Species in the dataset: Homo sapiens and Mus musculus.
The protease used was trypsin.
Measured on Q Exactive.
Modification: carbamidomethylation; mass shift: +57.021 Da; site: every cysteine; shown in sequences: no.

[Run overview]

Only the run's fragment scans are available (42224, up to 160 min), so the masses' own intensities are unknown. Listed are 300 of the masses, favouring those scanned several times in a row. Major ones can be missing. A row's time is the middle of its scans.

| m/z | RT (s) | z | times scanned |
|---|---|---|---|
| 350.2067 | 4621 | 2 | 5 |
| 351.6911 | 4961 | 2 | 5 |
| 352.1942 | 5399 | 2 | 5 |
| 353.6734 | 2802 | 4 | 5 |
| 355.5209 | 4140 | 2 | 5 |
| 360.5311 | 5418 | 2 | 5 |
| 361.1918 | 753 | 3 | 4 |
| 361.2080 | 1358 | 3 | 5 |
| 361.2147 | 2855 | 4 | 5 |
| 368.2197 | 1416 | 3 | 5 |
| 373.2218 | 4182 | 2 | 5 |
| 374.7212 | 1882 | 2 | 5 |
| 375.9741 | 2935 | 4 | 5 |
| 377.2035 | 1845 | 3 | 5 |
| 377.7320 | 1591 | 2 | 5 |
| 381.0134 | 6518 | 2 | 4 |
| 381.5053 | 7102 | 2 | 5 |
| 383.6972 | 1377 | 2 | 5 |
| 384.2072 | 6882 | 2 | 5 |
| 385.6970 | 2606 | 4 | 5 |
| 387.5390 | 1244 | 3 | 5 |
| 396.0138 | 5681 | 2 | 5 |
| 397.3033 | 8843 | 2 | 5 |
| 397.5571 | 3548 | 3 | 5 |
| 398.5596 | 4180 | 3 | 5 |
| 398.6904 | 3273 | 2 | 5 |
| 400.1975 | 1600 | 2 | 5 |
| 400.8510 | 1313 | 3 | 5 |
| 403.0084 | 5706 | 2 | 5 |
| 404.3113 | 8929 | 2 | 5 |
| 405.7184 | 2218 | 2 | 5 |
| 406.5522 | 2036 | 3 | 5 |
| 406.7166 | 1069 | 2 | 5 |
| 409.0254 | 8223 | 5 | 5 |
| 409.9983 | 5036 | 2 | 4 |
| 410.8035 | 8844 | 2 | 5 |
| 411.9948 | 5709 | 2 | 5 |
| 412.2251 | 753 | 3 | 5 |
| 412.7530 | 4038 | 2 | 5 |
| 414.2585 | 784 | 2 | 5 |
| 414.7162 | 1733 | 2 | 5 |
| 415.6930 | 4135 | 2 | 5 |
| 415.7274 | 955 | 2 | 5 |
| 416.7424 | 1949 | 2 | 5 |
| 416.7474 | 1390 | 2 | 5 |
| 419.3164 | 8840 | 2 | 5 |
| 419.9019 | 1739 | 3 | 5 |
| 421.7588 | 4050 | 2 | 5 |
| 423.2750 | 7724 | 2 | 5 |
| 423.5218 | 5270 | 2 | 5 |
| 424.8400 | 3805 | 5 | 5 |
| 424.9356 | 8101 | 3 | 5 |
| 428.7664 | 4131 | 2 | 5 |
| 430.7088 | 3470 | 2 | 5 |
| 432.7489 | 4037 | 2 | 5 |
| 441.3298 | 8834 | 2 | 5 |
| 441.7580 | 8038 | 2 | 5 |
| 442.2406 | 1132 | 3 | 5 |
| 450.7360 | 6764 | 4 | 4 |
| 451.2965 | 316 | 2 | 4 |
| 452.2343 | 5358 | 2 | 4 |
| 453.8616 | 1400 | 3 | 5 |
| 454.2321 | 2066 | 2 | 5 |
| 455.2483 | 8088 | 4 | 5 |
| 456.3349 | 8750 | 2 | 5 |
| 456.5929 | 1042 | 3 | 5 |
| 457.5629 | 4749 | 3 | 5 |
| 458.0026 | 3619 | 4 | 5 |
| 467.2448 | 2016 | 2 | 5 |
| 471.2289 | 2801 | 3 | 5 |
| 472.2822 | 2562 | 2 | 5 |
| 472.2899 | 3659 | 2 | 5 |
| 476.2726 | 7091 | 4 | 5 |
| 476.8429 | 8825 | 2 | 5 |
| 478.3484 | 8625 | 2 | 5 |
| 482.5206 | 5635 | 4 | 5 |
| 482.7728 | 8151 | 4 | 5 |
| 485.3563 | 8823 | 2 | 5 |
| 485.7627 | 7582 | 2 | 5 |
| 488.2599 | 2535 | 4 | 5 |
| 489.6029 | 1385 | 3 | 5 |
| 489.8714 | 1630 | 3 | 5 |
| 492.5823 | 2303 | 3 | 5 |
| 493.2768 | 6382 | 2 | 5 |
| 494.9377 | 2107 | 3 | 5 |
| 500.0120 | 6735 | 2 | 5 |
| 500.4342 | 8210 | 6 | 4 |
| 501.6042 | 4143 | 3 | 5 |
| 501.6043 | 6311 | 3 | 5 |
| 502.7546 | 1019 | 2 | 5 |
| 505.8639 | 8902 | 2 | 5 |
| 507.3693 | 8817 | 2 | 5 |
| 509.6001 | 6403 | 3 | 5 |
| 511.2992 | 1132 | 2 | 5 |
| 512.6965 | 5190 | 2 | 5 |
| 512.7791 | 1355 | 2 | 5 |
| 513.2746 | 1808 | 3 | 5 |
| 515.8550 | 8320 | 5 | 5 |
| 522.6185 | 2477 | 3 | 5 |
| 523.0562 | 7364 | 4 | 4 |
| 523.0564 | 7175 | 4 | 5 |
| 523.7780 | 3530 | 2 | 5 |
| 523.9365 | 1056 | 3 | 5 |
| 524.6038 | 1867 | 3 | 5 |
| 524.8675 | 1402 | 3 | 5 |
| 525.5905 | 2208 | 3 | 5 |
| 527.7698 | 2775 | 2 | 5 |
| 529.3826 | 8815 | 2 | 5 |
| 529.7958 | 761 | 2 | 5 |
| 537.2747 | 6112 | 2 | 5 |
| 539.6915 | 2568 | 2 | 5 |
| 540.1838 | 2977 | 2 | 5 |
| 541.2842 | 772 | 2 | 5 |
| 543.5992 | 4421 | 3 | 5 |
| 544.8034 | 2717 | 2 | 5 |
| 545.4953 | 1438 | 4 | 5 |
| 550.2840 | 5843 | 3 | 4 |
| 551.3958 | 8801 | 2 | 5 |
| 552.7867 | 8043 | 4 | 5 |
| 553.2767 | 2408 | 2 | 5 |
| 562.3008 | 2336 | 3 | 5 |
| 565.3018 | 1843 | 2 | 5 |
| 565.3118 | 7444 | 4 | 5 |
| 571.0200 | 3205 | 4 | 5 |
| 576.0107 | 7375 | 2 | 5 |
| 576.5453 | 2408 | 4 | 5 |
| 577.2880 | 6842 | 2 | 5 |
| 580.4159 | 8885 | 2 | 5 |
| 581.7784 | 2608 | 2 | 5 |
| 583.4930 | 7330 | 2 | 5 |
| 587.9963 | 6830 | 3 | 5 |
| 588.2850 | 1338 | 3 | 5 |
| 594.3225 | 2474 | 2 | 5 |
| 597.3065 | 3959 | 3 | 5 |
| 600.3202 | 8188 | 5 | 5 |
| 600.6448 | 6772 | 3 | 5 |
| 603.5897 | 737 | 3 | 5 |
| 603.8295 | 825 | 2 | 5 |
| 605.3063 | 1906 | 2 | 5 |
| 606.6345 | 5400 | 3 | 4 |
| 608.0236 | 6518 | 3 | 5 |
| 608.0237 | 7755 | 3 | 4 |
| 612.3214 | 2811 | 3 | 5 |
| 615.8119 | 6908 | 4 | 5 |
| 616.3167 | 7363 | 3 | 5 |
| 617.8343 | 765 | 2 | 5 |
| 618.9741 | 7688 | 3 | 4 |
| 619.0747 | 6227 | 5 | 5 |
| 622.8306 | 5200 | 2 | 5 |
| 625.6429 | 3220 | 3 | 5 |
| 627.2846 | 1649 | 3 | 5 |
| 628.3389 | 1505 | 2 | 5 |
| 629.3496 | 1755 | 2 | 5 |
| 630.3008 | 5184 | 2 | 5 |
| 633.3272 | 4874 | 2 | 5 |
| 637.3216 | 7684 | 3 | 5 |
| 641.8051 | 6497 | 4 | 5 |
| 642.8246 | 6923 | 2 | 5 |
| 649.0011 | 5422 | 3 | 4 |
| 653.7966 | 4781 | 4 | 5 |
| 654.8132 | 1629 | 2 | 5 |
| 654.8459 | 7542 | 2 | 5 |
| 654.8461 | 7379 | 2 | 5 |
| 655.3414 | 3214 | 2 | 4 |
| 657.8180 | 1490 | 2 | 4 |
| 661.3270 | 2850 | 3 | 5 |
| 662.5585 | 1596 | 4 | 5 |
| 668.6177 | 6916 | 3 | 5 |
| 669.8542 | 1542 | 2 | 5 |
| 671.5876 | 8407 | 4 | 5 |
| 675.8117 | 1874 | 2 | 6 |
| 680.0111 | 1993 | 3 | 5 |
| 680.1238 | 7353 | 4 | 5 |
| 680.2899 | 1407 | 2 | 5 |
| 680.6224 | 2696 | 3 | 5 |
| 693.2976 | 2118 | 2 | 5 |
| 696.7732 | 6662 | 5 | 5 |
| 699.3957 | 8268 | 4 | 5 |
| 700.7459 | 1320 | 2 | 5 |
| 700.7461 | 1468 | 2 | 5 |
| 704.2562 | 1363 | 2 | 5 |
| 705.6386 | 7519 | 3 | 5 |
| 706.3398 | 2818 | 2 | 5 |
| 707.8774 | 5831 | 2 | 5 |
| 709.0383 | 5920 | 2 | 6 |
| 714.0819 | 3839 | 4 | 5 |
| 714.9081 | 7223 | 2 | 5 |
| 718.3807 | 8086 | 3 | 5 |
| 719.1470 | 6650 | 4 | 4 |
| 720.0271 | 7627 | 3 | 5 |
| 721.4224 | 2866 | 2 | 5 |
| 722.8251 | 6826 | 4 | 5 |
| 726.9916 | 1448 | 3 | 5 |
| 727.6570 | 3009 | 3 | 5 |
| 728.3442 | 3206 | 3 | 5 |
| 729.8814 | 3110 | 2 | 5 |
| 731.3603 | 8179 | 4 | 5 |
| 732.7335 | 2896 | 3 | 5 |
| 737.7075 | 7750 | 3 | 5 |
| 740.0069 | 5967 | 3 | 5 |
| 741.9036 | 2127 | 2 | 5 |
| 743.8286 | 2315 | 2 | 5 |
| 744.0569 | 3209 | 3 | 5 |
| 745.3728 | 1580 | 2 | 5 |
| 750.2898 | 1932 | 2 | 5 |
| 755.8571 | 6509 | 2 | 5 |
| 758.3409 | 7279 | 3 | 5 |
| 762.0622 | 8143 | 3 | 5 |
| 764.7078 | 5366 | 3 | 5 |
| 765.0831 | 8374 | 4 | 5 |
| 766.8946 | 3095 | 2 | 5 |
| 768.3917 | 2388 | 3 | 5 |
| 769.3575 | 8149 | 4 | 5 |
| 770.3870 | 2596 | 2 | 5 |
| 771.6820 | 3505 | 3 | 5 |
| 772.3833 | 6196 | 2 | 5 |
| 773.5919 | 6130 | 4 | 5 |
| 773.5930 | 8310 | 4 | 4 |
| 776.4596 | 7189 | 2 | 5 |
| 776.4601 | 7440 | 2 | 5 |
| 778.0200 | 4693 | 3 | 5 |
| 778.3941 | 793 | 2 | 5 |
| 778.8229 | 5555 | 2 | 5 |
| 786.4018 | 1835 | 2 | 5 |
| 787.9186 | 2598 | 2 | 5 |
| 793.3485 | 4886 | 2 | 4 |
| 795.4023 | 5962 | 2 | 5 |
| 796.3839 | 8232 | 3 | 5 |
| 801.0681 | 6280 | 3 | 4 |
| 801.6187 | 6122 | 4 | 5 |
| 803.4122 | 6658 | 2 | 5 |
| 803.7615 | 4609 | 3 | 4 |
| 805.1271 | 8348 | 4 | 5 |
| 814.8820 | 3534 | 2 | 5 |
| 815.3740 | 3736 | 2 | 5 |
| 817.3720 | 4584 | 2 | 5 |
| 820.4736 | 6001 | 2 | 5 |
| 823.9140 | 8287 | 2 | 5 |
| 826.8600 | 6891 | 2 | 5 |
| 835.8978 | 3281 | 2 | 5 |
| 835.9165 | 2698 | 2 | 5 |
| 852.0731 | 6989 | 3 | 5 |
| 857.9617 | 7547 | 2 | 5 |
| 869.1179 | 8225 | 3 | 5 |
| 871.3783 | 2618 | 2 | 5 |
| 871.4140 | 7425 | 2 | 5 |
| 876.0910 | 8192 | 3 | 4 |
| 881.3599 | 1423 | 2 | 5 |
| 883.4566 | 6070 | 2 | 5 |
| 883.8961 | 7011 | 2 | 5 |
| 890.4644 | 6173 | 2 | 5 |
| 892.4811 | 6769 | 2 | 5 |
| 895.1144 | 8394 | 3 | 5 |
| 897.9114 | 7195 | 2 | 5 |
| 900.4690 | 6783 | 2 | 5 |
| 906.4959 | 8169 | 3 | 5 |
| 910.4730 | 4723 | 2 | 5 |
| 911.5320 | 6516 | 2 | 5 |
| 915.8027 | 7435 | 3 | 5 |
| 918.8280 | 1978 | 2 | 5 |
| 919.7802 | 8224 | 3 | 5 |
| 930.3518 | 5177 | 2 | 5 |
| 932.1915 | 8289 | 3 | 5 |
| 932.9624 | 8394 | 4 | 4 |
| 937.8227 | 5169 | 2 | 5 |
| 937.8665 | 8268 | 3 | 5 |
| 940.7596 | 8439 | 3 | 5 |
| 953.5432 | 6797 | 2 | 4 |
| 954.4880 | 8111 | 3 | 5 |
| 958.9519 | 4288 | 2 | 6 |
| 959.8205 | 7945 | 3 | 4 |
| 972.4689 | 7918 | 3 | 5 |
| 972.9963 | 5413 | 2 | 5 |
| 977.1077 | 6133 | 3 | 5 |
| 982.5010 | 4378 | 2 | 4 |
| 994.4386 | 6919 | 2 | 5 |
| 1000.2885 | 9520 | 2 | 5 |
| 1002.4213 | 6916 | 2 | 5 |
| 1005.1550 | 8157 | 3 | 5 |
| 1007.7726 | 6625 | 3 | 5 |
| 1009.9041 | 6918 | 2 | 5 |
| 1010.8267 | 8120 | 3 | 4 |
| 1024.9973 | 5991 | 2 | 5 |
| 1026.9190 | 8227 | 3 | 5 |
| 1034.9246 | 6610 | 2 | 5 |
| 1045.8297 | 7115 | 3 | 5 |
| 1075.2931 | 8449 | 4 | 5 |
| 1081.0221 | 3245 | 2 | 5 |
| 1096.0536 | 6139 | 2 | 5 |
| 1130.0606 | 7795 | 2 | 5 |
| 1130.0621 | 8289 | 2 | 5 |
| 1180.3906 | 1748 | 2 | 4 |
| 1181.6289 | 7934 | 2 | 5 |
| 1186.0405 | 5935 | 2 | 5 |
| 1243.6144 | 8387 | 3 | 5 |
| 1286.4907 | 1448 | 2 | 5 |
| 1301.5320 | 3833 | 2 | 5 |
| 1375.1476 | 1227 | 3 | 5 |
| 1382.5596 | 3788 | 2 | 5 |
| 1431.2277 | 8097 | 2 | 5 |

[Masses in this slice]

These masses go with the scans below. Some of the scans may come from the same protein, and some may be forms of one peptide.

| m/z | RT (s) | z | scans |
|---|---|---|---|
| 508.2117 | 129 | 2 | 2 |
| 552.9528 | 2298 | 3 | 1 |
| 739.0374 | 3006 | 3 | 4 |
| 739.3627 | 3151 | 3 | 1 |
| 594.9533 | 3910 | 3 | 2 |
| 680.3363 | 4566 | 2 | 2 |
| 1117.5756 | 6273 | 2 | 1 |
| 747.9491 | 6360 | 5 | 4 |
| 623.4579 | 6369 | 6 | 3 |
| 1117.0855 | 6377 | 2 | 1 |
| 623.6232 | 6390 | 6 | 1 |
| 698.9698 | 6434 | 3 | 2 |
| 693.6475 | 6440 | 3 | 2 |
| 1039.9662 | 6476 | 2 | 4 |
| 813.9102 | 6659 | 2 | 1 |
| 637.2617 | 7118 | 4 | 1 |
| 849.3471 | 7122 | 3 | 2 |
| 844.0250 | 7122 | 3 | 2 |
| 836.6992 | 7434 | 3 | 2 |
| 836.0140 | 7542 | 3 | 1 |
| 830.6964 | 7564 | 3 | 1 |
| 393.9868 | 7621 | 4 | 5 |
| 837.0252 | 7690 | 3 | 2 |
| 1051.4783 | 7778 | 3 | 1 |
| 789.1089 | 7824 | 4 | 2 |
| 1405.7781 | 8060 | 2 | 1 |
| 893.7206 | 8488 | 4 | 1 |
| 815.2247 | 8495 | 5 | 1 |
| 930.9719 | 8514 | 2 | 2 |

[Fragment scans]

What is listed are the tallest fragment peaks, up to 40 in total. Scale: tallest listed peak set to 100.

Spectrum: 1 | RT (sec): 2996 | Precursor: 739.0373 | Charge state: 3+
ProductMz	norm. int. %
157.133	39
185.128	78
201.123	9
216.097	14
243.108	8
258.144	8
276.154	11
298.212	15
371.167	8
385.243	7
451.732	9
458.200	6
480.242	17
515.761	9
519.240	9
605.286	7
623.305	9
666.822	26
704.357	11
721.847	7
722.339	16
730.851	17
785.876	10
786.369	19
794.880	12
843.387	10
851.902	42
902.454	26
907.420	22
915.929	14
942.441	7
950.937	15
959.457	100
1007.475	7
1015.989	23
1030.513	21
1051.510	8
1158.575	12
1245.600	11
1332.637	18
Fragment assignments:
- y2 +EK, 276.154
- y4 +NE, 519.240
- y6 +GK, 704.357
- y8 +PT, 902.454
- y8^2, 451.732
- y9^2 +G, 480.242
- y10 +A, 1030.513
- y10^2, 515.761
- y12 +GA, 1158.575
- y13 +S, 1245.600
- y13^2, 623.305
- y14 +S, 1332.637
- y14^2, 666.822
- y15^2 +Q, 730.851
- y16^2 +Q, 794.880
- y17^2 +N, 851.902
- y18^2 +Q, 915.929
- y20^2 +LS, 1015.989
- y21^2 +A, 1051.510
- b2 +LA, 185.128
- b3 +L, 298.212
- b4 +S, 385.243
- y2-H2O, 258.144
- y15-H2O^2, 721.847
- y15-NH3^2, 722.339
- y16-H2O^2, 785.876
- y16-NH3^2, 786.369
- y17-NH3^2, 843.387
- y18-NH3^2, 907.420
- y19-NH3^2, 950.937
- y20-NH3^2, 1007.475
- a2, 157.133
- internal-LS, 201.123
- internal-SQ, 216.097
- internal-QN, 243.108
- internal-QNQ, 371.167
- internal-SQNQ, 458.200
Top hit: LALSQNQQSSGAAGPTGKNEEK 99%
From: Luc7-like protein 3 (LUC7L3, O95232)

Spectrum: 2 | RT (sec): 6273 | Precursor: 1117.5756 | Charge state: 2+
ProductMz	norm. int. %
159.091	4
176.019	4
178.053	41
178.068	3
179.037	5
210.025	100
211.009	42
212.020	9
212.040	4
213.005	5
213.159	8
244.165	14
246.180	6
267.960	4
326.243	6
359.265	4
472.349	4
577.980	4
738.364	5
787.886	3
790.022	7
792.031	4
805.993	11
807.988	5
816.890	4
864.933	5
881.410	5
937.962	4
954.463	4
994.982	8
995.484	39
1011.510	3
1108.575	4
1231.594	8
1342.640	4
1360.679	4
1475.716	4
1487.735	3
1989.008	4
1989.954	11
Fragment assignments:
- y2 +VK, 246.180
- y3 +I, 359.265
- y4 +I, 472.349
- y11, 1231.594
- y16^2, 954.463
- b2 +VI, 213.159
- b3 +I, 326.243
- b14^2, 816.890
- b15^2 +E, 881.410
- y12-NH3, 1342.640
- prec-NH3^2, 1108.575
Top hit: VIIYQEKQGEEEDAEIIVK picked at isotope +1 80%
From: Poly(U)-binding-splicing factor PUF60 (PUF60, Q9UHX1), if the peptide is right

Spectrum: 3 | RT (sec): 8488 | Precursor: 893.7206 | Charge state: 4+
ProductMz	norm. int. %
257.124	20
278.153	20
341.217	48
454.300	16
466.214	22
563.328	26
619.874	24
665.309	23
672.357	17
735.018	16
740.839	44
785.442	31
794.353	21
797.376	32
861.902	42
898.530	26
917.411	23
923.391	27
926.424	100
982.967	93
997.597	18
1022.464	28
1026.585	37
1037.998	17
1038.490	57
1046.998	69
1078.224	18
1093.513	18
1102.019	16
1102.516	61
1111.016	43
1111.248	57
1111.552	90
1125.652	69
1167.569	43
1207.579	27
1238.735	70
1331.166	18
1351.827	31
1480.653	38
Fragment assignments:
- y2 +MK, 278.153
- y4 +GM, 466.214
- y6 +AQ, 665.309
- y7 +E, 794.353
- y8 +E, 923.391
- y9 +V, 1022.464
- y11 +GK, 1207.579
- y14^2 +GSE, 740.839
- y15^2 +L, 797.376
- y16^2 +E, 861.902
- y17^2 +E, 926.424
- y18^2 +I, 982.967
- y19^2 +Q, 1046.998
- y20^2 +Q, 1111.016
- y21^2 +L, 1167.569
- y24^2 +DVL, 1331.166
- b3 +IQV, 341.217
- b4 +L, 454.300
- b9, 1026.585
- b10 +V, 1125.652
- b10^2, 563.328
- b11 +L, 1238.735
- b11^2, 619.874
- b12 +L, 1351.827
- y17-H2O^2, 917.411
- y19-H2O^2, 1037.998
- y19-NH3^2, 1038.490
- y20-H2O^2, 1102.019
- y20-NH3^2, 1102.516
- internal-QQ, 257.124
Top hit: IQVLTDKIDVLLQQIEELGSEGKVEEAQGMMK 99%
From: Luc7-like protein 3 (LUC7L3, O95232)

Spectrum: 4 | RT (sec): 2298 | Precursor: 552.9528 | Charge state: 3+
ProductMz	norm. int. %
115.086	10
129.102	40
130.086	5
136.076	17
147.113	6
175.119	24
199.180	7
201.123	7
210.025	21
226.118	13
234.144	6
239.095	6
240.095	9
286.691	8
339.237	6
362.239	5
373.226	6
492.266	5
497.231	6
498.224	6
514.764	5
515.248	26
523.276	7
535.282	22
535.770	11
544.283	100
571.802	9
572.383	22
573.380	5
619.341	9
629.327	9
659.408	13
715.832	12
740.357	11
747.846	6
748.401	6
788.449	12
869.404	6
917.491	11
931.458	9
Fragment assignments:
- y1 +K, 147.113
- y2 +S, 234.144
- y3 +K, 362.239
- y5^2 +PL, 286.691
- y6 +S, 659.408
- y7 +E, 788.449
- y8 +E, 917.491
- y9^2 +Q, 523.276
- y10^2 +P, 571.802
- b5, 515.248
- b7 +PQ, 740.357
- b8 +E, 869.404
- y1-H2O, 129.102
- y1-NH3, 130.086
- y9-NH3^2, 514.764
- b5-H2O, 497.231
- b5-NH3, 498.224
- internal-PLK, 339.237
Top hit: KAEGEPQEESPLKSK 99%
From: Bcl-2-associated transcription factor 1 (BCLAF1, Q9NYF8)

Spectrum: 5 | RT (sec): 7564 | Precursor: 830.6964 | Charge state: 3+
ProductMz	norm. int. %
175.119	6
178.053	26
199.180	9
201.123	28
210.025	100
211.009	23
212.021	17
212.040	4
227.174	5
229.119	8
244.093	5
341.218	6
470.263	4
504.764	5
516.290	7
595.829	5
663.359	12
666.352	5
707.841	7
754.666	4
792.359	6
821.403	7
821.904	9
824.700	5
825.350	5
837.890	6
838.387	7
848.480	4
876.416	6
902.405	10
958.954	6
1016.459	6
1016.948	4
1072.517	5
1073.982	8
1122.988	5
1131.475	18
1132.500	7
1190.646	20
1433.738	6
Fragment assignments:
- y1 +R, 175.119
- y5, 516.290
- y6 +F, 663.359
- y8 +GK, 848.480
- y9^2 +C, 504.764
- y15^2, 837.890
- y16^2 +E, 902.405
- y17^2 +L, 958.954
- y18^2 +D, 1016.459
- y19^2 +D, 1073.982
- y20^2 +D, 1131.475
- y20^3, 754.666
- y21^3 +I, 792.359
- b2 +DI, 229.119
- y20-NH3^2, 1122.988
- a2, 201.123
- prec-H2O^3, 824.700
- y15^2 isotope, 838.387
Top hit: DIDDDLEGEVTEECGKFGAVNR with a sodium ion in place of a proton (+21.982 Da); the site is not settled 90%
From: Poly(U)-binding-splicing factor PUF60 (PUF60, Q9UHX1)

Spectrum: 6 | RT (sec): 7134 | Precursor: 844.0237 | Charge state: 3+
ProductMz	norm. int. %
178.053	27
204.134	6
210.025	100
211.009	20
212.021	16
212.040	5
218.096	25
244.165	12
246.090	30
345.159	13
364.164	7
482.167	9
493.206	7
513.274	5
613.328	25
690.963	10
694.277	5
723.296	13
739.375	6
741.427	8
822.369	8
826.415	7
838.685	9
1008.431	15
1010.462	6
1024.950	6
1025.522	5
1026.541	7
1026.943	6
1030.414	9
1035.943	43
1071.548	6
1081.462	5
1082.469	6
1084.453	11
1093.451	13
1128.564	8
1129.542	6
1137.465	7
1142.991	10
Fragment assignments:
- y2 +GK, 204.134
- y3 +C, 364.164
- y4 +E, 493.206
- y6 +TE, 723.296
- y7 +V, 822.369
- y9 +GE, 1008.431
- y10 +E, 1137.465
- y12^2 +D[Cation:Na]L, 694.277
- y18^2, 1035.943
- y19^2 +D, 1093.451
- y20^2 +V, 1142.991
- b2 +NM, 246.090
- b3 +V, 345.159
- y18-H2O^2, 1026.943
- y19-H2O^2, 1084.453
- b9-H2O, 1010.462
- a2, 218.096
Top hit: NMVDPKDIDDDLEGEVTEECGK with a sodium ion in place of a proton (+21.982 Da); the site is not settled 90%
From: Poly(U)-binding-splicing factor PUF60 (PUF60, Q9UHX1)

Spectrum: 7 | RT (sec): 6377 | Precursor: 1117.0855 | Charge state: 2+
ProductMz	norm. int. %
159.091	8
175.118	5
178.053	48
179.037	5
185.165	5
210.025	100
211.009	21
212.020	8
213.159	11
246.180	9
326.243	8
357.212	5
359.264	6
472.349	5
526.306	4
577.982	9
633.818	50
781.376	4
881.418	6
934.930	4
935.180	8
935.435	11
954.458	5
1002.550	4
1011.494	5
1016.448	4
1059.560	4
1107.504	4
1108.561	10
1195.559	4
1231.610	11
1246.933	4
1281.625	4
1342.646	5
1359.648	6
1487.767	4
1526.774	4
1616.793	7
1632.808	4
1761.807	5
Fragment assignments:
- y2 +VK, 246.180
- y3 +I, 359.264
- y4 +I, 472.349
- y11, 1231.610
- y12 +Q, 1359.648
- y13 +K, 1487.767
- y14 +E, 1616.793
- y16^2 +YQ, 954.458
- b2 +VI, 213.159
- b3 +I, 326.243
- b8, 1002.550
- b13^2, 781.376
- b15 +AE, 1761.807
- b15^2, 881.418
- y12-NH3, 1342.646
- a2, 185.165
- prec-NH3^2, 1108.561
Top hit: VIIYQEKQGEEEDAEIIVK 99%
From: Poly(U)-binding-splicing factor PUF60 (PUF60, Q9UHX1)

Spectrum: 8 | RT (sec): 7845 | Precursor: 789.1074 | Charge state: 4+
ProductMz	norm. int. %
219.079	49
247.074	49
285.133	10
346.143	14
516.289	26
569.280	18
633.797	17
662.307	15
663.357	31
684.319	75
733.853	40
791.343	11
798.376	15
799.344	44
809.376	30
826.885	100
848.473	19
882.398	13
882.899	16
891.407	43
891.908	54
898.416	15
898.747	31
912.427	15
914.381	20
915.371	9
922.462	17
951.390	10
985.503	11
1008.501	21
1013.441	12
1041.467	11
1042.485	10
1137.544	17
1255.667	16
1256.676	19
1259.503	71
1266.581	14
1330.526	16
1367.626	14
Relative to scan 5, the neutral mass is about 663.33 Da heavier. Recurring here: scan 5's y5, y6 and y8.
Fragment assignments:
- y5, 516.289
- y6 +F, 663.357
- y8 +GK, 848.473
- y9 +C, 1008.501
- y10 +E, 1137.544
- y10^2, 569.280
- y11 +E, 1266.581
- y11^2, 633.797
- y12 +T, 1367.626
- y12^2, 684.319
- y13^2 +V, 733.853
- y14^2 +E, 798.376
- y15^2 +G, 826.885
- y16^2 +E, 891.407
- y24^3, 898.416
- b2 +N[Deamidated]M, 247.074
- b3 +V, 346.143
- b11, 1259.503
- y16-H2O^2, 882.398
- y16-NH3^2, 882.899
- a2, 219.079
- y16^2 isotope, 891.908
- y24^3 isotope, 898.747
Top hit: N[Deamidated]MVDPKDIDDDLEGEVTEECGKFGAVNR 95%
From: Poly(U)-binding-splicing factor PUF60 (PUF60, Q9UHX1)

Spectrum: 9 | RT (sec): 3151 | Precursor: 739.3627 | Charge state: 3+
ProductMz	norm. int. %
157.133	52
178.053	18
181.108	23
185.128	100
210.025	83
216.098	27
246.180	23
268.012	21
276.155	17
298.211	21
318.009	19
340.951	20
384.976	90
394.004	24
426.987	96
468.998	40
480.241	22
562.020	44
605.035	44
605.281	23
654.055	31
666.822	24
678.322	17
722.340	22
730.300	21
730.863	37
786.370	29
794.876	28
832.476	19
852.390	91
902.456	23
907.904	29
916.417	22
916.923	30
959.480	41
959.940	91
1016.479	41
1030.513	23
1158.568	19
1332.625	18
Compared with scan 1, this peptide measures about 0.98 Da heavier. The peaks in common include scan 1's y2, y8, y9^2, y10, y12, y14, y14^2 and y16^2. Moved by the same mass, divided by the ion's charge: scan 1's y17^2 to 852.390, y18^2 to 916.417, y20^2 to 1016.479.
Fragment assignments:
- y2 +EK, 276.155
- y8, 902.456
- y9 +G, 959.480
- y9^2, 480.241
- y10 +A, 1030.513
- y12 +GA, 1158.568
- y14 +SS, 1332.625
- y14^2, 666.822
- y16^2 +QQ, 794.876
- y17^2 +N[Deamidated], 852.390
- y18^2 +Q, 916.417
- y19^2 +S, 959.940
- y20^2 +L, 1016.479
- b2 +LA, 185.128
- b3 +L, 298.211
- y15-NH3^2, 722.340
- y16-NH3^2, 786.370
- y18-NH3^2, 907.904
- a2, 157.133
- internal-SQ, 216.098
- y18^2 isotope, 916.923
Top hit: LALSQN[Deamidated]QQSSGAAGPTGKNEEK 95%
From: Luc7-like protein 3 (LUC7L3, O95232)

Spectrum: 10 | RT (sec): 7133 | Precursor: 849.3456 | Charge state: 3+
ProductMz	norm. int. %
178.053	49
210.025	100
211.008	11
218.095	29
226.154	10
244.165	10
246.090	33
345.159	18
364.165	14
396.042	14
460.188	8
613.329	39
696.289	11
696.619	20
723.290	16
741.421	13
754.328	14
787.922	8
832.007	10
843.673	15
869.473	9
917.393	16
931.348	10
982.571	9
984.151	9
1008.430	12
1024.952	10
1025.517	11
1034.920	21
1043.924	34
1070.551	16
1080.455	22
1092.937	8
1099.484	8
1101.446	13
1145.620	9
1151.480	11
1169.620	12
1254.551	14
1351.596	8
Fragment assignments:
- y3 +CGK, 364.165
- y9, 1008.430
- y16^2, 931.348
- y18^2 +PK, 1043.924
- y19^2 +D, 1101.446
- b2 +NM, 246.090
- b3 +V, 345.159
- b4 +D, 460.188
- y18-H2O^2, 1034.920
- a2, 218.095
- prec-NH3^3, 843.673
Top hit: NMVDPKDIDDDLEGEVTEECGK and a calcium ion in place of two protons (+37.947 Da), position not fixed by the fragments 40%
From: Poly(U)-binding-splicing factor PUF60 (PUF60, Q9UHX1), if the peptide is right

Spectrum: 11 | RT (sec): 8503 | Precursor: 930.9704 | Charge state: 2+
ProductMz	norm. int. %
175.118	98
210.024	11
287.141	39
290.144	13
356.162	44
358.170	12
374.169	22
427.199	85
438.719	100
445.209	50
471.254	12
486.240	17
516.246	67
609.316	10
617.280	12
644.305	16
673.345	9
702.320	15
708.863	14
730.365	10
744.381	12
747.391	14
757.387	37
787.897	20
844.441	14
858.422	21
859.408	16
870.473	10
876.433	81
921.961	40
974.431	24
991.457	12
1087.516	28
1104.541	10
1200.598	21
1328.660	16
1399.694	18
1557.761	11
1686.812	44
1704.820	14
Fragment assignments:
- y1 +R, 175.118
- y2 +D, 290.144
- y6, 747.391
- y7 +E, 876.433
- y8 +D, 991.457
- y9 +L, 1104.541
- y10^2 +L, 609.316
- y11^2 +Q, 673.345
- y12^2 +A, 708.863
- y13^2 +A, 744.381
- y14^2 +S, 787.897
- y15^2 +I, 844.441
- b2 +[Acetyl]-MI, 287.141
- b3 +S, 374.169
- b4 +A, 445.209
- b5 +A, 516.246
- b6 +Q, 644.305
- b7 +L, 757.387
- b8 +L, 870.473
- b15, 1686.812
- y4-NH3, 486.240
- y5-NH3, 617.280
- y6-NH3, 730.365
- y7-H2O, 858.422
- y7-NH3, 859.408
- y8-NH3, 974.431
- y9-NH3, 1087.516
- y10-NH3, 1200.598
- y11-NH3, 1328.660
- y12-NH3, 1399.694
- y14-NH3, 1557.761
- b3-H2O, 356.162
- b4-H2O, 427.199
- prec-H2O^2, 921.961
- internal-SAAQ, 358.170
Top hit: [Acetyl]-MISAAQLLDELMGRDR 99%
From: Luc7-like protein 3 (LUC7L3, O95232)

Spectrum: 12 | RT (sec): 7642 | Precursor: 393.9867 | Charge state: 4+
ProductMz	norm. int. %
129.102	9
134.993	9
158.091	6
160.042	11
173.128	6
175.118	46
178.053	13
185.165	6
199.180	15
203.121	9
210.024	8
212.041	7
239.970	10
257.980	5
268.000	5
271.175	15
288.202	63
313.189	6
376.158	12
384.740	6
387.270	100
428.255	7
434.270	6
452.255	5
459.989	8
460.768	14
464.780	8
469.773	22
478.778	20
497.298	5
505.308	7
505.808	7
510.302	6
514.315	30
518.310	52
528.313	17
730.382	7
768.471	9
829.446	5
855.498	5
Fragment assignments:
- y1 +R, 175.118
- y2 +L, 288.202
- y3 +V, 387.270
- y4 +M, 518.310
- b6, 768.471
- b6^2, 384.740
- b7 +S, 855.498
- b7^2, 428.255
- b8^2 +T, 478.778
- b9^2 +V, 528.313
- y1-NH3, 158.091
- y2-NH3, 271.175
- b8-H2O^2, 469.773
- a2, 199.180
Top hit: LLRKQESTVMVLR 99%
From: Poly(U)-binding-splicing factor PUF60 (PUF60, Q9UHX1)

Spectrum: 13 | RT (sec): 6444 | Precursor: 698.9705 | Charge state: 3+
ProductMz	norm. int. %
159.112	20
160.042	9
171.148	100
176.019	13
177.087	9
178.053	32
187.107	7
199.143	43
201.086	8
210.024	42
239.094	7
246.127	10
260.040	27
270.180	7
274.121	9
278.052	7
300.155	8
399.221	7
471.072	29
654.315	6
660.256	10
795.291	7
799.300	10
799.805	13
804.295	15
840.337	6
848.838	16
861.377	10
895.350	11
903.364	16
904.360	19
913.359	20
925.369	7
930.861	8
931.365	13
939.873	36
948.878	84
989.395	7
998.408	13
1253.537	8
Fragment assignments:
- y2 +SA, 177.087
- y11^2, 660.256
- y13^2 +YD, 799.300
- y14^2 +V, 848.838
- y15^2 +E, 913.359
- y16^2 +A, 948.878
- y17^2 +V, 998.408
- b2 +VV, 199.143
- b3 +A, 270.180
- b4 +E, 399.221
- b15^2, 903.364
- y15-H2O^2, 904.360
- y16-H2O^2, 939.873
- a2, 171.148
- internal-AE, 201.086
- internal-VAE, 300.155
- y13^2 isotope, 799.805
Top hit: VVAEVYDQERFDNSDLSA with a calcium ion in place of two protons (+37.947 Da); the site is not settled 40%
From: Poly(U)-binding-splicing factor PUF60 (PUF60, Q9UHX1), if the peptide is right

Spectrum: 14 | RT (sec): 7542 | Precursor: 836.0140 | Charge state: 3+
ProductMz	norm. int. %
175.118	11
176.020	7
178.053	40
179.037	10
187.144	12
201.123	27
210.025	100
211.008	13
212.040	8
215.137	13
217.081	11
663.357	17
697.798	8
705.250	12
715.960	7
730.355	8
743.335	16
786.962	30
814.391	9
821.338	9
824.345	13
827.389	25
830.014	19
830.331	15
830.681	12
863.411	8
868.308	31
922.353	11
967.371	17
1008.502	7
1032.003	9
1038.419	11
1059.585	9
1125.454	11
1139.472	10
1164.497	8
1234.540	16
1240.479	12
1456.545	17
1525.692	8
Fragment assignments:
- y1 +R, 175.118
- y6, 663.357
- y9 +CGK, 1008.502
- y20^2, 1139.472
- b16^2, 922.353
- a2, 201.123
- prec-H2O^3, 830.014
- prec-NH3^3, 830.331
Top hit: DIDDDLEGEVTEECGKFGAVNR + a calcium ion in place of two protons (+37.947 Da) (site open) 40%
From: Poly(U)-binding-splicing factor PUF60 (PUF60, Q9UHX1), if the peptide is right

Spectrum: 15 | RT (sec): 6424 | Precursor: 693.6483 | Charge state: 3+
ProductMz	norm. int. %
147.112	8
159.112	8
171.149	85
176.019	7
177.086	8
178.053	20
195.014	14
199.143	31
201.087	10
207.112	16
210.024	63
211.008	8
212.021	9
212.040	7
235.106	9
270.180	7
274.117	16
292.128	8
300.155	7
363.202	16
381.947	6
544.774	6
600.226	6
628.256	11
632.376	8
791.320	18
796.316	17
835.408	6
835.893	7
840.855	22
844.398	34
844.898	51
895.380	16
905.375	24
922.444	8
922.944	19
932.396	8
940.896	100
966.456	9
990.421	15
Fragment assignments:
- y2 +SA, 177.086
- y6, 628.256
- y13^2, 791.320
- y14^2 +V, 840.855
- y15^2 +E, 905.375
- y16^2 +A, 940.896
- y17^2 +V, 990.421
- b2 +VV, 199.143
- b3 +A, 270.180
- b15^2, 895.380
- a2, 171.149
- internal-AE, 201.087
- internal-VAE, 300.155
Top hit: VVAEVYDQERFDNSDLSA and a sodium ion in place of a proton (+21.982 Da), position not fixed by the fragments 40%
From: Poly(U)-binding-splicing factor PUF60 (PUF60, Q9UHX1), if the peptide is right

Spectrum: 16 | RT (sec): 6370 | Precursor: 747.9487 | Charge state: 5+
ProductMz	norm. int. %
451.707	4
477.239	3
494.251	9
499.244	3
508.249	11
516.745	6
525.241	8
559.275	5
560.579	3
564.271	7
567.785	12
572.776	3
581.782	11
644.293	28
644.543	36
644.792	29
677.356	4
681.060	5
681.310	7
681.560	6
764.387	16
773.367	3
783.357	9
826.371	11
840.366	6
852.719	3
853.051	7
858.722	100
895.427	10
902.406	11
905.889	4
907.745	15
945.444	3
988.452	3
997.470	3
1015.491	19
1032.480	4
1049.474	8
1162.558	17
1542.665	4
Fragment assignments:
- y5, 477.239
- y6 +S, 564.271
- y7 +I, 677.356
- y8 +S, 764.387
- y9 +M, 895.427
- y10 +H, 1032.480
- y10^2, 516.745
- y18^2, 988.452
- y21^3 +SER, 783.357
- y22^3 +E, 826.371
- y23^3 +P, 858.722
- y24^3 +F, 907.745
- y25^3 +L, 945.444
- b6, 773.367
- b7 +E, 902.406
- b7^2, 451.707
- b8 +L, 1015.491
- b8^2, 508.249
- b9 +F, 1162.558
- b9^2, 581.782
- b8-H2O^2, 499.244
- b9-H2O^2, 572.776
Top hit: KEKEEEELFPESERPEMLSEQEHMSISGSSAR 90%
From: Poly(U)-binding-splicing factor PUF60 (PUF60, Q9UHX1)

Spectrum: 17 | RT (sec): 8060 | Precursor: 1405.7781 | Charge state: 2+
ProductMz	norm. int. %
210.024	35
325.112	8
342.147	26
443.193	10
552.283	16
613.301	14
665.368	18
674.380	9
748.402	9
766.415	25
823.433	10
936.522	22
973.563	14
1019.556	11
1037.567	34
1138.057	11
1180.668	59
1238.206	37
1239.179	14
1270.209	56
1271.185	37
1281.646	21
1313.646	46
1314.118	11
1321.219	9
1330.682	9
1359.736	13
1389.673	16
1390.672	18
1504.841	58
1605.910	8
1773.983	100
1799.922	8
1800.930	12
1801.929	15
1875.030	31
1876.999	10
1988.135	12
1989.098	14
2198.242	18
Fragment assignments:
- y8, 674.380
- y14, 1180.668
- y18, 1504.841
- y19 +T, 1605.910
- y21 +PA, 1773.983
- y22 +T, 1875.030
- y23 +L, 1988.135
- y25 +PL, 2198.242
- y28^2 +PPM[Oxidation], 1270.209
- b6, 613.301
- b8 +PL, 823.433
- b9 +L, 936.522
- b10 +T, 1037.567
- y28-CH4SO^2, 1238.206
- b10-H2O, 1019.556
- internal-PPM[Oxidation], 342.147
- internal-TPPM[Oxidation], 443.193
- internal-PPM[Oxidation]PL, 552.283
- internal-PPM[Oxidation]PLL, 665.368
Top hit: AVTPPM[Oxidation]PLLTPATPGGLPPAAAVAAAAATAK 90%
From: Poly(U)-binding-splicing factor PUF60 (PUF60, Q9UHX1)

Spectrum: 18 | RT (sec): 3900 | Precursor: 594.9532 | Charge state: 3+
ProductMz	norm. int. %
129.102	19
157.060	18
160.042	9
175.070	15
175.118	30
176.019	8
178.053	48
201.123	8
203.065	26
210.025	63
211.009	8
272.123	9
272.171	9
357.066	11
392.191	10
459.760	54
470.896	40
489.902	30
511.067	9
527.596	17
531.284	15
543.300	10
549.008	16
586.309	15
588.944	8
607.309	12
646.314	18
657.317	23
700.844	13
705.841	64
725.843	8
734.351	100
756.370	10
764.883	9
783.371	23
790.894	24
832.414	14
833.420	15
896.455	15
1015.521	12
Fragment assignments:
- y1 +R, 175.118
- y4 +ENL, 531.284
- y5 +D, 646.314
- y6 +H, 783.371
- y6^2, 392.191
- y7 +I, 896.455
- y10^2 +CEK, 657.317
- y11^2 +P, 705.841
- y12^2 +G, 734.351
- y12^3, 489.902
- y13^2 +L, 790.894
- y13^3, 527.596
- b2 +SD, 203.065
- y12-NH3^2, 725.843
- a2, 175.070
- prec-H2O^3, 588.944
Top hit: SDLGPCEKIHDENLR 99%
From: Luc7-like protein 3 (LUC7L3, O95232)

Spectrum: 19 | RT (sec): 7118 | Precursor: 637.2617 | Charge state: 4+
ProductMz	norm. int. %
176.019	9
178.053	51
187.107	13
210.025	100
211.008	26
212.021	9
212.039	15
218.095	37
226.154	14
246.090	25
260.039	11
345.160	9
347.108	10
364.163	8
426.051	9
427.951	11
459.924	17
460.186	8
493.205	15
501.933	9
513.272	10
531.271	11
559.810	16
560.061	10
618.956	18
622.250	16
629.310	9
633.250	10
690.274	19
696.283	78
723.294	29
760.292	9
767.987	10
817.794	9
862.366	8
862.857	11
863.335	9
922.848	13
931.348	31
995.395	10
Fragment assignments:
- y3 +CGK, 364.163
- y4 +E, 493.205
- y5 +E, 622.250
- y6 +T, 723.294
- y16^2, 931.348
- y17^2 +K, 995.395
- y18^3 +P, 696.283
- b2 +NM, 246.090
- b3 +V, 345.160
- b4 +D, 460.186
- y2-NH3, 187.107
- a2, 218.095
Top hit: NMVDPKDIDDDLEGEVTEECGK, carrying a calcium ion in place of two protons (+37.947 Da) at an undetermined site 40%
From: Poly(U)-binding-splicing factor PUF60 (PUF60, Q9UHX1), if the peptide is right

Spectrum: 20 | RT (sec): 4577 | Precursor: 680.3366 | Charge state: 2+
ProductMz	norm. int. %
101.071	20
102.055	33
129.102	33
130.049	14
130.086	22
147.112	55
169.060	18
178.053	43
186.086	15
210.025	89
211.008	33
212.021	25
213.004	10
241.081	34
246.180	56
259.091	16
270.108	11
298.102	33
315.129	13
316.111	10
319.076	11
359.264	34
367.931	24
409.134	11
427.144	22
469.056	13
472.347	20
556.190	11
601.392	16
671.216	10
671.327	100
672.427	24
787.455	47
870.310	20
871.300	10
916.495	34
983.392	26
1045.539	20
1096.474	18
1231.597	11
Relative to scan 7, this peptide measures about 873.50 Da lighter. The peaks in common include that scan's y2, y3, y4 and y11.
Fragment assignments:
- y1 +K, 147.112
- y2 +V, 246.180
- y3 +I, 359.264
- y4 +I, 472.347
- y5 +E, 601.392
- y6 +A, 672.427
- y7 +D, 787.455
- y8 +E, 916.495
- y9 +E, 1045.539
- y11 +GE, 1231.597
- b2 +QG, 186.086
- b3 +E, 315.129
- y1-H2O, 129.102
- y1-NH3, 130.086
- b2-NH3, 169.060
- b3-NH3, 298.102
- b4-NH3, 427.144
- b5-NH3, 556.190
- b6-NH3, 671.216
- b8-H2O, 870.310
- b8-NH3, 871.300
- b9-H2O, 983.392
- b10-H2O, 1096.474
- a1, 101.071
- prec-H2O^2, 671.327
- internal-EE-H2O, 241.081
- internal-EE, 259.091
- internal-GEE, 316.111
- imm(E), 102.055
Top hit: QGEEEDAEIIVK 99%
From: Poly(U)-binding-splicing factor PUF60 (PUF60, Q9UHX1)

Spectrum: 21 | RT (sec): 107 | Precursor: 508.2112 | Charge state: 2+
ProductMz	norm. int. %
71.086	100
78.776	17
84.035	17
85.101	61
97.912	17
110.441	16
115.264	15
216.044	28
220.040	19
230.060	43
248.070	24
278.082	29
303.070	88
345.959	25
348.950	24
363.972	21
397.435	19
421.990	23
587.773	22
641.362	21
Fragment assignments: none made
Top hit: no peptide assigned

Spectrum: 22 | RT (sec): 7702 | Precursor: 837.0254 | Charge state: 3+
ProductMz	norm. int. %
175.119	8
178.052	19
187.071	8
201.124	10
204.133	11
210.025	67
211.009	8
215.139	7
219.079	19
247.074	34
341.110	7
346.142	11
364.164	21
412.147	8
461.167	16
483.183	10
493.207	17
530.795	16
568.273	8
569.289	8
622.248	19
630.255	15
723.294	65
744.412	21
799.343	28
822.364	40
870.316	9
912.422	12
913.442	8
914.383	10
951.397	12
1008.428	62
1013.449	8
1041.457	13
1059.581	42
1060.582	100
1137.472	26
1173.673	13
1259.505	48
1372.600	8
Against scan 8, this peptide measures about 644.35 Da lighter. Shared peaks include scan 8's b2, b3 and b11. Moved by the same mass: that scan's y8 to 204.133 (y2 here), y9 to 364.164 (y3 here), y10 to 493.207 (y4 here), y11 to 622.248 (y5 here), y12 to 723.294 (y6 here).
Fragment assignments:
- y2 +GK, 204.133
- y3 +C, 364.164
- y4 +E, 493.207
- y5 +E, 622.248
- y6 +T, 723.294
- y7 +V, 822.364
- y8 +E, 951.397
- y9 +G, 1008.428
- y10 +E, 1137.472
- b2 +N[Deamidated]M, 247.074
- b3 +V, 346.142
- b4 +D, 461.167
- b11, 1259.505
- b11^2, 630.255
- b12 +L, 1372.600
- a2, 219.079
- internal-EG, 187.071
- internal-VT, 201.124
- internal-PKDID, 569.289
Top hit: N[Deamidated]MVDPKDIDDDLEGEVTEECGK 98%
From: Poly(U)-binding-splicing factor PUF60 (PUF60, Q9UHX1)

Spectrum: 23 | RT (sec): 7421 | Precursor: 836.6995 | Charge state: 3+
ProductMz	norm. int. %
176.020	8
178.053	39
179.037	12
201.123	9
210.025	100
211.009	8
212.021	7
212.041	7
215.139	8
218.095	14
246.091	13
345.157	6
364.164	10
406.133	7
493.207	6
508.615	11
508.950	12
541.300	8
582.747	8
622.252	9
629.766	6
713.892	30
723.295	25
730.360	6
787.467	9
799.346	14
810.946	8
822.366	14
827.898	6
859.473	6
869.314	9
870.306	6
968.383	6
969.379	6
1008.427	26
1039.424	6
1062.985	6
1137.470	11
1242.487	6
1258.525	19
Compared with scan 22, the neutral mass is about 0.98 Da lighter. Recurring here: that scan's y3, y4, y5, y6, y7, y9 and y10. Moved by the same mass, divided by the ion's charge: scan 22's b2 to 246.091, b3 to 345.157, b11 to 1258.525, b11^2 to 629.766.
Fragment assignments:
- y3 +CGK, 364.164
- y4 +E, 493.207
- y5 +E, 622.252
- y6 +T, 723.295
- y7 +V, 822.366
- y9 +GE, 1008.427
- y10 +E, 1137.470
- b2 +NM, 246.091
- b3 +V, 345.157
- b11, 1258.525
- b11^2, 629.766
- a2, 218.095
Top hit: NMVDPKDIDDDLEGEVTEECGK 90%
From: Poly(U)-binding-splicing factor PUF60 (PUF60, Q9UHX1)

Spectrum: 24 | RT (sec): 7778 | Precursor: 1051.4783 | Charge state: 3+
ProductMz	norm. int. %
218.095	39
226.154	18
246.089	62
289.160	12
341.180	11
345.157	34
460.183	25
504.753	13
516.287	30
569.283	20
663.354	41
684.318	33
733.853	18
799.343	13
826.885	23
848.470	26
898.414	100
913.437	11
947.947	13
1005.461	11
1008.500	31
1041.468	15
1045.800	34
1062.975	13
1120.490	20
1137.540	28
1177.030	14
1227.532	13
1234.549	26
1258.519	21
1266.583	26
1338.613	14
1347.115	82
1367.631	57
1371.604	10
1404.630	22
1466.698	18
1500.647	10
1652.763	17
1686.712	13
Relative to scan 8, the neutral mass is about 0.99 Da lighter. Shared peaks include scan 8's y8, y9, y10, y11, y12, y12^2, y13^2 and y15^2. Moved by the same mass: scan 8's b2 to 246.089, b3 to 345.157, b11 to 1258.519.
Fragment assignments:
- y2 +NR, 289.160
- y5 +GAV, 516.287
- y6 +F, 663.354
- y8 +GK, 848.470
- y9 +C, 1008.500
- y9^2, 504.753
- y10 +E, 1137.540
- y11 +E, 1266.583
- y12 +T, 1367.631
- y12^2, 684.318
- y13 +V, 1466.698
- y13^2, 733.853
- y15 +GE, 1652.763
- y15^2, 826.885
- y17^2 +LE, 947.947
- y18^2 +D, 1005.461
- y19^2 +D, 1062.975
- y20^2 +D, 1120.490
- y21^2 +I, 1177.030
- y22^2 +D, 1234.549
- y24^2 +PK, 1347.115
- y25^2 +D, 1404.630
- b2 +NM, 246.089
- b3 +V, 345.157
- b4 +D, 460.183
- b8, 913.437
- b11 +DDD, 1258.519
- b12 +L, 1371.604
- b13 +E, 1500.647
- b15 +GE, 1686.712
- y24-NH3^2, 1338.613
- a2, 218.095
- prec-NH3^3, 1045.800
- internal-PK, 226.154
- internal-DPK, 341.180
Top hit: NMVDPKDIDDDLEGEVTEECGKFGAVNR 99%
From: Poly(U)-binding-splicing factor PUF60 (PUF60, Q9UHX1)

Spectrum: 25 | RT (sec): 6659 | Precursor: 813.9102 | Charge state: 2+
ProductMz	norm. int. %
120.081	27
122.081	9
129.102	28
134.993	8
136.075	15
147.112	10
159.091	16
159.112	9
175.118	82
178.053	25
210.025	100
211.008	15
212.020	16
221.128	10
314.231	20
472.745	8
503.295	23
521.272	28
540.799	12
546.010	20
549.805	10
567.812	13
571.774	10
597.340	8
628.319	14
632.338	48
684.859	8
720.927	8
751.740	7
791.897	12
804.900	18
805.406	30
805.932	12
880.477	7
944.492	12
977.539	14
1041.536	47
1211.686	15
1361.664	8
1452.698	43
Fragment assignments:
- y1 +R, 175.118
- y8^2, 503.295
- y9^2 +E, 567.812
- y10^2 +E, 632.338
- b12, 1452.698
- y11-NH3, 1361.664
- a2, 221.128
- prec-H2O^2, 804.900
- imm(F), 120.081
- prec-H2O^2 isotope, 805.406
Top hit: FTDEESRVFLLDR 90%
From: Bcl-2-associated transcription factor 1 (BCLAF1, Q9NYF8)

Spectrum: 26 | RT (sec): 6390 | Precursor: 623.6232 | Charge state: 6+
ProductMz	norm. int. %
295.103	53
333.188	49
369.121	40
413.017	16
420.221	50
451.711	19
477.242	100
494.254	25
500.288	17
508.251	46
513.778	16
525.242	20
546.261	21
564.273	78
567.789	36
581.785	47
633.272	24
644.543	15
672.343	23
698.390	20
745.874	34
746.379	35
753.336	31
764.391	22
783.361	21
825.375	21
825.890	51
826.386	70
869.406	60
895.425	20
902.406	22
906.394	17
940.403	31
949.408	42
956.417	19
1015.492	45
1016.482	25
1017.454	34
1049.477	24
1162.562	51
Fragment assignments:
- y3 +SAR, 333.188
- y4 +S, 420.221
- y5 +G, 477.242
- y6 +S, 564.273
- y8 +SI, 764.391
- y9 +M, 895.425
- y14^2, 753.336
- y21^3, 783.361
- b7, 902.406
- b7^2, 451.711
- b8 +L, 1015.492
- b8^2, 508.251
- b9 +F, 1162.562
- b9^2, 581.785
- y6-H2O, 546.261
- y8-H2O, 746.379
Top hit: KEKEEEELFPESERPEMLSEQEHMSISGSSAR picked at isotope +1 45%; else KEKEEEELFPESER[Deamidated]PEMLSEQEHMSISGSSAR 35%
From: Poly(U)-binding-splicing factor PUF60 (PUF60, Q9UHX1)

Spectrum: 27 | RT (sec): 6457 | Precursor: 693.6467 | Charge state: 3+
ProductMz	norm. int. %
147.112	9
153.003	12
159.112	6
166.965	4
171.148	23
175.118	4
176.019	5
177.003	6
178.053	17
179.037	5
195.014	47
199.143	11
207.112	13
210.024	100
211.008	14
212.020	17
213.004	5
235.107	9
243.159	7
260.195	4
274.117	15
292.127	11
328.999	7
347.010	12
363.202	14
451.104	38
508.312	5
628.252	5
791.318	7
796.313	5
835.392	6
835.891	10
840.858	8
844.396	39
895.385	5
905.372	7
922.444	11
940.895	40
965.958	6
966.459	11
Fragment assignments:
- y6, 628.252
- y13^2, 791.318
- y14^2 +V, 840.858
- y15^2 +E, 905.372
- y16^2 +A, 940.895
- b2 +VV, 199.143
- b15^2, 895.385
- a2, 171.148
Top hit: VVAEVYDQERFDNSDLSA, carrying a sodium ion in place of a proton (+21.982 Da) at an undetermined site 40%
From: Poly(U)-binding-splicing factor PUF60 (PUF60, Q9UHX1), if the peptide is right

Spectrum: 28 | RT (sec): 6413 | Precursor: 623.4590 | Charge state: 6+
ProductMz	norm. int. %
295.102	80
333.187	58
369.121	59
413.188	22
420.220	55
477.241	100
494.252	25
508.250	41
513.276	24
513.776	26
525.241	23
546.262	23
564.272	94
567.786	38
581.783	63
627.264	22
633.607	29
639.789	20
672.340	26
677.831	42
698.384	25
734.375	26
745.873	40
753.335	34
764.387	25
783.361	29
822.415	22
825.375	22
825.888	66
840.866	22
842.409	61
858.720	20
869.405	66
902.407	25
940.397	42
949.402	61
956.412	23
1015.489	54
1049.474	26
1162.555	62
The same neutral mass as scan 16, at another charge. Shared peaks include that scan's b8^2, b9, b9^2, y5, y6, y8, y21^3 and y23^3.
Fragment assignments:
- y3 +SAR, 333.187
- y4 +S, 420.220
- y5 +G, 477.241
- y6 +S, 564.272
- y8 +SI, 764.387
- y14^2, 753.335
- y21^3, 783.361
- y23^3 +PE, 858.720
- b7, 902.407
- b8 +L, 1015.489
- b8^2, 508.250
- b9 +F, 1162.555
- b9^2, 581.783
- y6-H2O, 546.262
Top hit: KEKEEEELFPESERPEMLSEQEHMSISGSSAR 90%
From: Poly(U)-binding-splicing factor PUF60 (PUF60, Q9UHX1)

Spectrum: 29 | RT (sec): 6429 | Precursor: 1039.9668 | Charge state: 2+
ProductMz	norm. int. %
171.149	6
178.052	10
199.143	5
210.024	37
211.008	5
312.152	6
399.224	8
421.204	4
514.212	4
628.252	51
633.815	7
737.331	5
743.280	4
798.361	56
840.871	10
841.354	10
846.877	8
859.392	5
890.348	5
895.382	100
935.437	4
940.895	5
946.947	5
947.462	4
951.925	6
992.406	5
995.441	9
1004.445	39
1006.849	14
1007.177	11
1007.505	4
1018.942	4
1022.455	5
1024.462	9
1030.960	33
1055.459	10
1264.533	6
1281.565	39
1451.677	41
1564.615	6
Fragment assignments:
- y5, 514.212
- y6 +N, 628.252
- y7 +D, 743.280
- y8 +F, 890.348
- y16^2, 940.895
- b2 +VV, 199.143
- b4 +AE, 399.224
- b12, 1451.677
- b15^2 +NSD[Cation:Na], 895.382
- b16^2 +L, 951.925
- b17^2 +S, 995.441
- y13-NH3, 1564.615
- a2, 171.149
- prec-H2O^2, 1030.960
Top hit: VVAEVYDQERFDNSDLSA and a sodium ion in place of a proton (+21.982 Da), position not fixed by the fragments 90%
From: Poly(U)-binding-splicing factor PUF60 (PUF60, Q9UHX1)

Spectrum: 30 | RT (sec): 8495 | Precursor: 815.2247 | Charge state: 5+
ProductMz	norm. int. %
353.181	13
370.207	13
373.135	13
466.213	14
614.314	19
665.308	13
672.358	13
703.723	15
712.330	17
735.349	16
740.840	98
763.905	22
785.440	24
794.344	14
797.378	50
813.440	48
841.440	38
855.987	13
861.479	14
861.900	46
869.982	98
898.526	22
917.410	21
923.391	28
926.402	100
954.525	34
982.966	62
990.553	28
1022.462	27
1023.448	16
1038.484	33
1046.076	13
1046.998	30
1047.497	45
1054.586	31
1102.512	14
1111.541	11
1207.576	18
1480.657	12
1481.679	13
Relative to scan 3, this peptide measures about 500.23 Da heavier. Shared peaks include that scan's y8, y9, y11, y14^2, y15^2, y16^2, y18^2 and y19^2. Shifted by that mass, divided by the ion's charge: that scan's b3 to 841.440 (b7 here), b4 to 954.525 (b8 here), b10^2 to 813.440 (b14^2 here), b11^2 to 869.982 (b15^2 here).
Fragment assignments:
- y4, 466.213
- y6 +AQ, 665.308
- y7 +E, 794.344
- y8 +E, 923.391
- y9 +V, 1022.462
- y11 +GK, 1207.576
- y13^2 +SE, 712.330
- y14 +G, 1480.657
- y14^2, 740.840
- y15^2 +L, 797.378
- y16^2 +E, 861.900
- y18^2 +IE, 982.966
- y19^2 +Q, 1046.998
- b3 +NEE, 373.135
- b5 +KI, 614.314
- b7 +QV, 841.440
- b8 +L, 954.525
- b13^2, 763.905
- b14^2 +V, 813.440
- b15^2 +L, 869.982
- b17^2 +LQ, 990.553
- b18^2 +Q, 1054.586
- y17-H2O^2, 917.410
- y19-NH3^2, 1038.484
- y20-NH3^2, 1102.512
- b18-NH3^2, 1046.076
- internal-LQQ, 370.207
- y19^2 isotope, 1047.497
Top hit: NEEKIQVLTDKIDVLLQQIEELGSEGKVEEAQGMMK 99%
From: Luc7-like protein 3 (LUC7L3, O95232)

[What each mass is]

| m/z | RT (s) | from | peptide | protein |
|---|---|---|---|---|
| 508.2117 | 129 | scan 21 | unknown | - |
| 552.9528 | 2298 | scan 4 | KAEGEPQEESPLKSK | BCLAF1 |
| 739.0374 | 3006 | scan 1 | LALSQNQQSSGAAGPTGKNEEK | LUC7L3 |
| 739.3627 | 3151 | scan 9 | LALSQN[Deamidated]QQSSGAAGPTGKNEEK | LUC7L3 |
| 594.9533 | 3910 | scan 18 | SDLGPCEKIHDENLR | LUC7L3 |
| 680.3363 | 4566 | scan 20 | QGEEEDAEIIVK | PUF60 |
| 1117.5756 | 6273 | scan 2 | VIIYQEKQGEEEDAEIIVK picked at isotope +1 (uncertain) | PUF60, if the peptide is right |
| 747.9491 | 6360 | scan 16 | KEKEEEELFPESERPEMLSEQEHMSISGSSAR | PUF60 |
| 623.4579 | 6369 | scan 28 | KEKEEEELFPESERPEMLSEQEHMSISGSSAR | PUF60 |
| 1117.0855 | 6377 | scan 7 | VIIYQEKQGEEEDAEIIVK | PUF60 |
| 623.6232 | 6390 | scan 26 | KEKEEEELFPESERPEMLSEQEHMSISGSSAR picked at isotope +1 (modification uncertain) | PUF60 |
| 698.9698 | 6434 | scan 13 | VVAEVYDQERFDNSDLSA + a calcium ion in place of two protons (+37.947 Da) (site open) (only a guess) | PUF60, if the peptide is right |
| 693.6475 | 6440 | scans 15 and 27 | VVAEVYDQERFDNSDLSA, carrying a sodium ion in place of a proton (+21.982 Da) at an undetermined site (only a guess) | PUF60, if the peptide is right |
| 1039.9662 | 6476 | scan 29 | VVAEVYDQERFDNSDLSA plus a sodium ion in place of a proton (+21.982 Da), site not determined | PUF60 |
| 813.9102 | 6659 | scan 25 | FTDEESRVFLLDR | BCLAF1 |
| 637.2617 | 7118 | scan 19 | NMVDPKDIDDDLEGEVTEECGK, carrying a calcium ion in place of two protons (+37.947 Da) at an undetermined site (only a guess) | PUF60, if the peptide is right |
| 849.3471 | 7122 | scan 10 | NMVDPKDIDDDLEGEVTEECGK, carrying a calcium ion in place of two protons (+37.947 Da) at an undetermined site (only a guess) | PUF60, if the peptide is right |
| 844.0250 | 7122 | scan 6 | NMVDPKDIDDDLEGEVTEECGK, carrying a sodium ion in place of a proton (+21.982 Da) at an undetermined site | PUF60 |
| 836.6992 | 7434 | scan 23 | NMVDPKDIDDDLEGEVTEECGK | PUF60 |
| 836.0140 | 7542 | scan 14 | DIDDDLEGEVTEECGKFGAVNR plus a calcium ion in place of two protons (+37.947 Da), site not determined (only a guess) | PUF60, if the peptide is right |
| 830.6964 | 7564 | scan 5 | DIDDDLEGEVTEECGKFGAVNR with a sodium ion in place of a proton (+21.982 Da); the site is not settled | PUF60 |
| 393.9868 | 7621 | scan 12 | LLRKQESTVMVLR | PUF60 |
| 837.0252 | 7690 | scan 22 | N[Deamidated]MVDPKDIDDDLEGEVTEECGK | PUF60 |
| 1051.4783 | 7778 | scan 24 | NMVDPKDIDDDLEGEVTEECGKFGAVNR | PUF60 |
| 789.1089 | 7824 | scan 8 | N[Deamidated]MVDPKDIDDDLEGEVTEECGKFGAVNR | PUF60 |
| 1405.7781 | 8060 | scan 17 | AVTPPM[Oxidation]PLLTPATPGGLPPAAAVAAAAATAK | PUF60 |
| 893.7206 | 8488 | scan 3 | IQVLTDKIDVLLQQIEELGSEGKVEEAQGMMK | LUC7L3 |
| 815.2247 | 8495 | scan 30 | NEEKIQVLTDKIDVLLQQIEELGSEGKVEEAQGMMK | LUC7L3 |
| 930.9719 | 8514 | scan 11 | [Acetyl]-MISAAQLLDELMGRDR | LUC7L3 |

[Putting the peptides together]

- Scans 1, 3, 9, 11, 18 and 30: 5 peptides of Luc7-like protein 3 (LUC7L3, O95232). These scans cover residues 1-16, 53-67 and 107-160 of its 432 residues.
- Scans 4 and 25: 2 peptides of Bcl-2-associated transcription factor 1 (BCLAF1, Q9NYF8). These scans cover residues 168-182 and 340-352 of its 920 residues.
- Scans 5, 6, 7, 8, 12, 16, 17, 20, 22, 23, 24, 26, 28 and 29: 9 peptides of Poly(U)-binding-splicing factor PUF60 (PUF60, Q9UHX1). These scans cover residues 302-332, 417-448, 455-514 and 542-559 of its 559 residues. Scans 2, 10, 13, 14, 15, 19 and 27 may belong here too.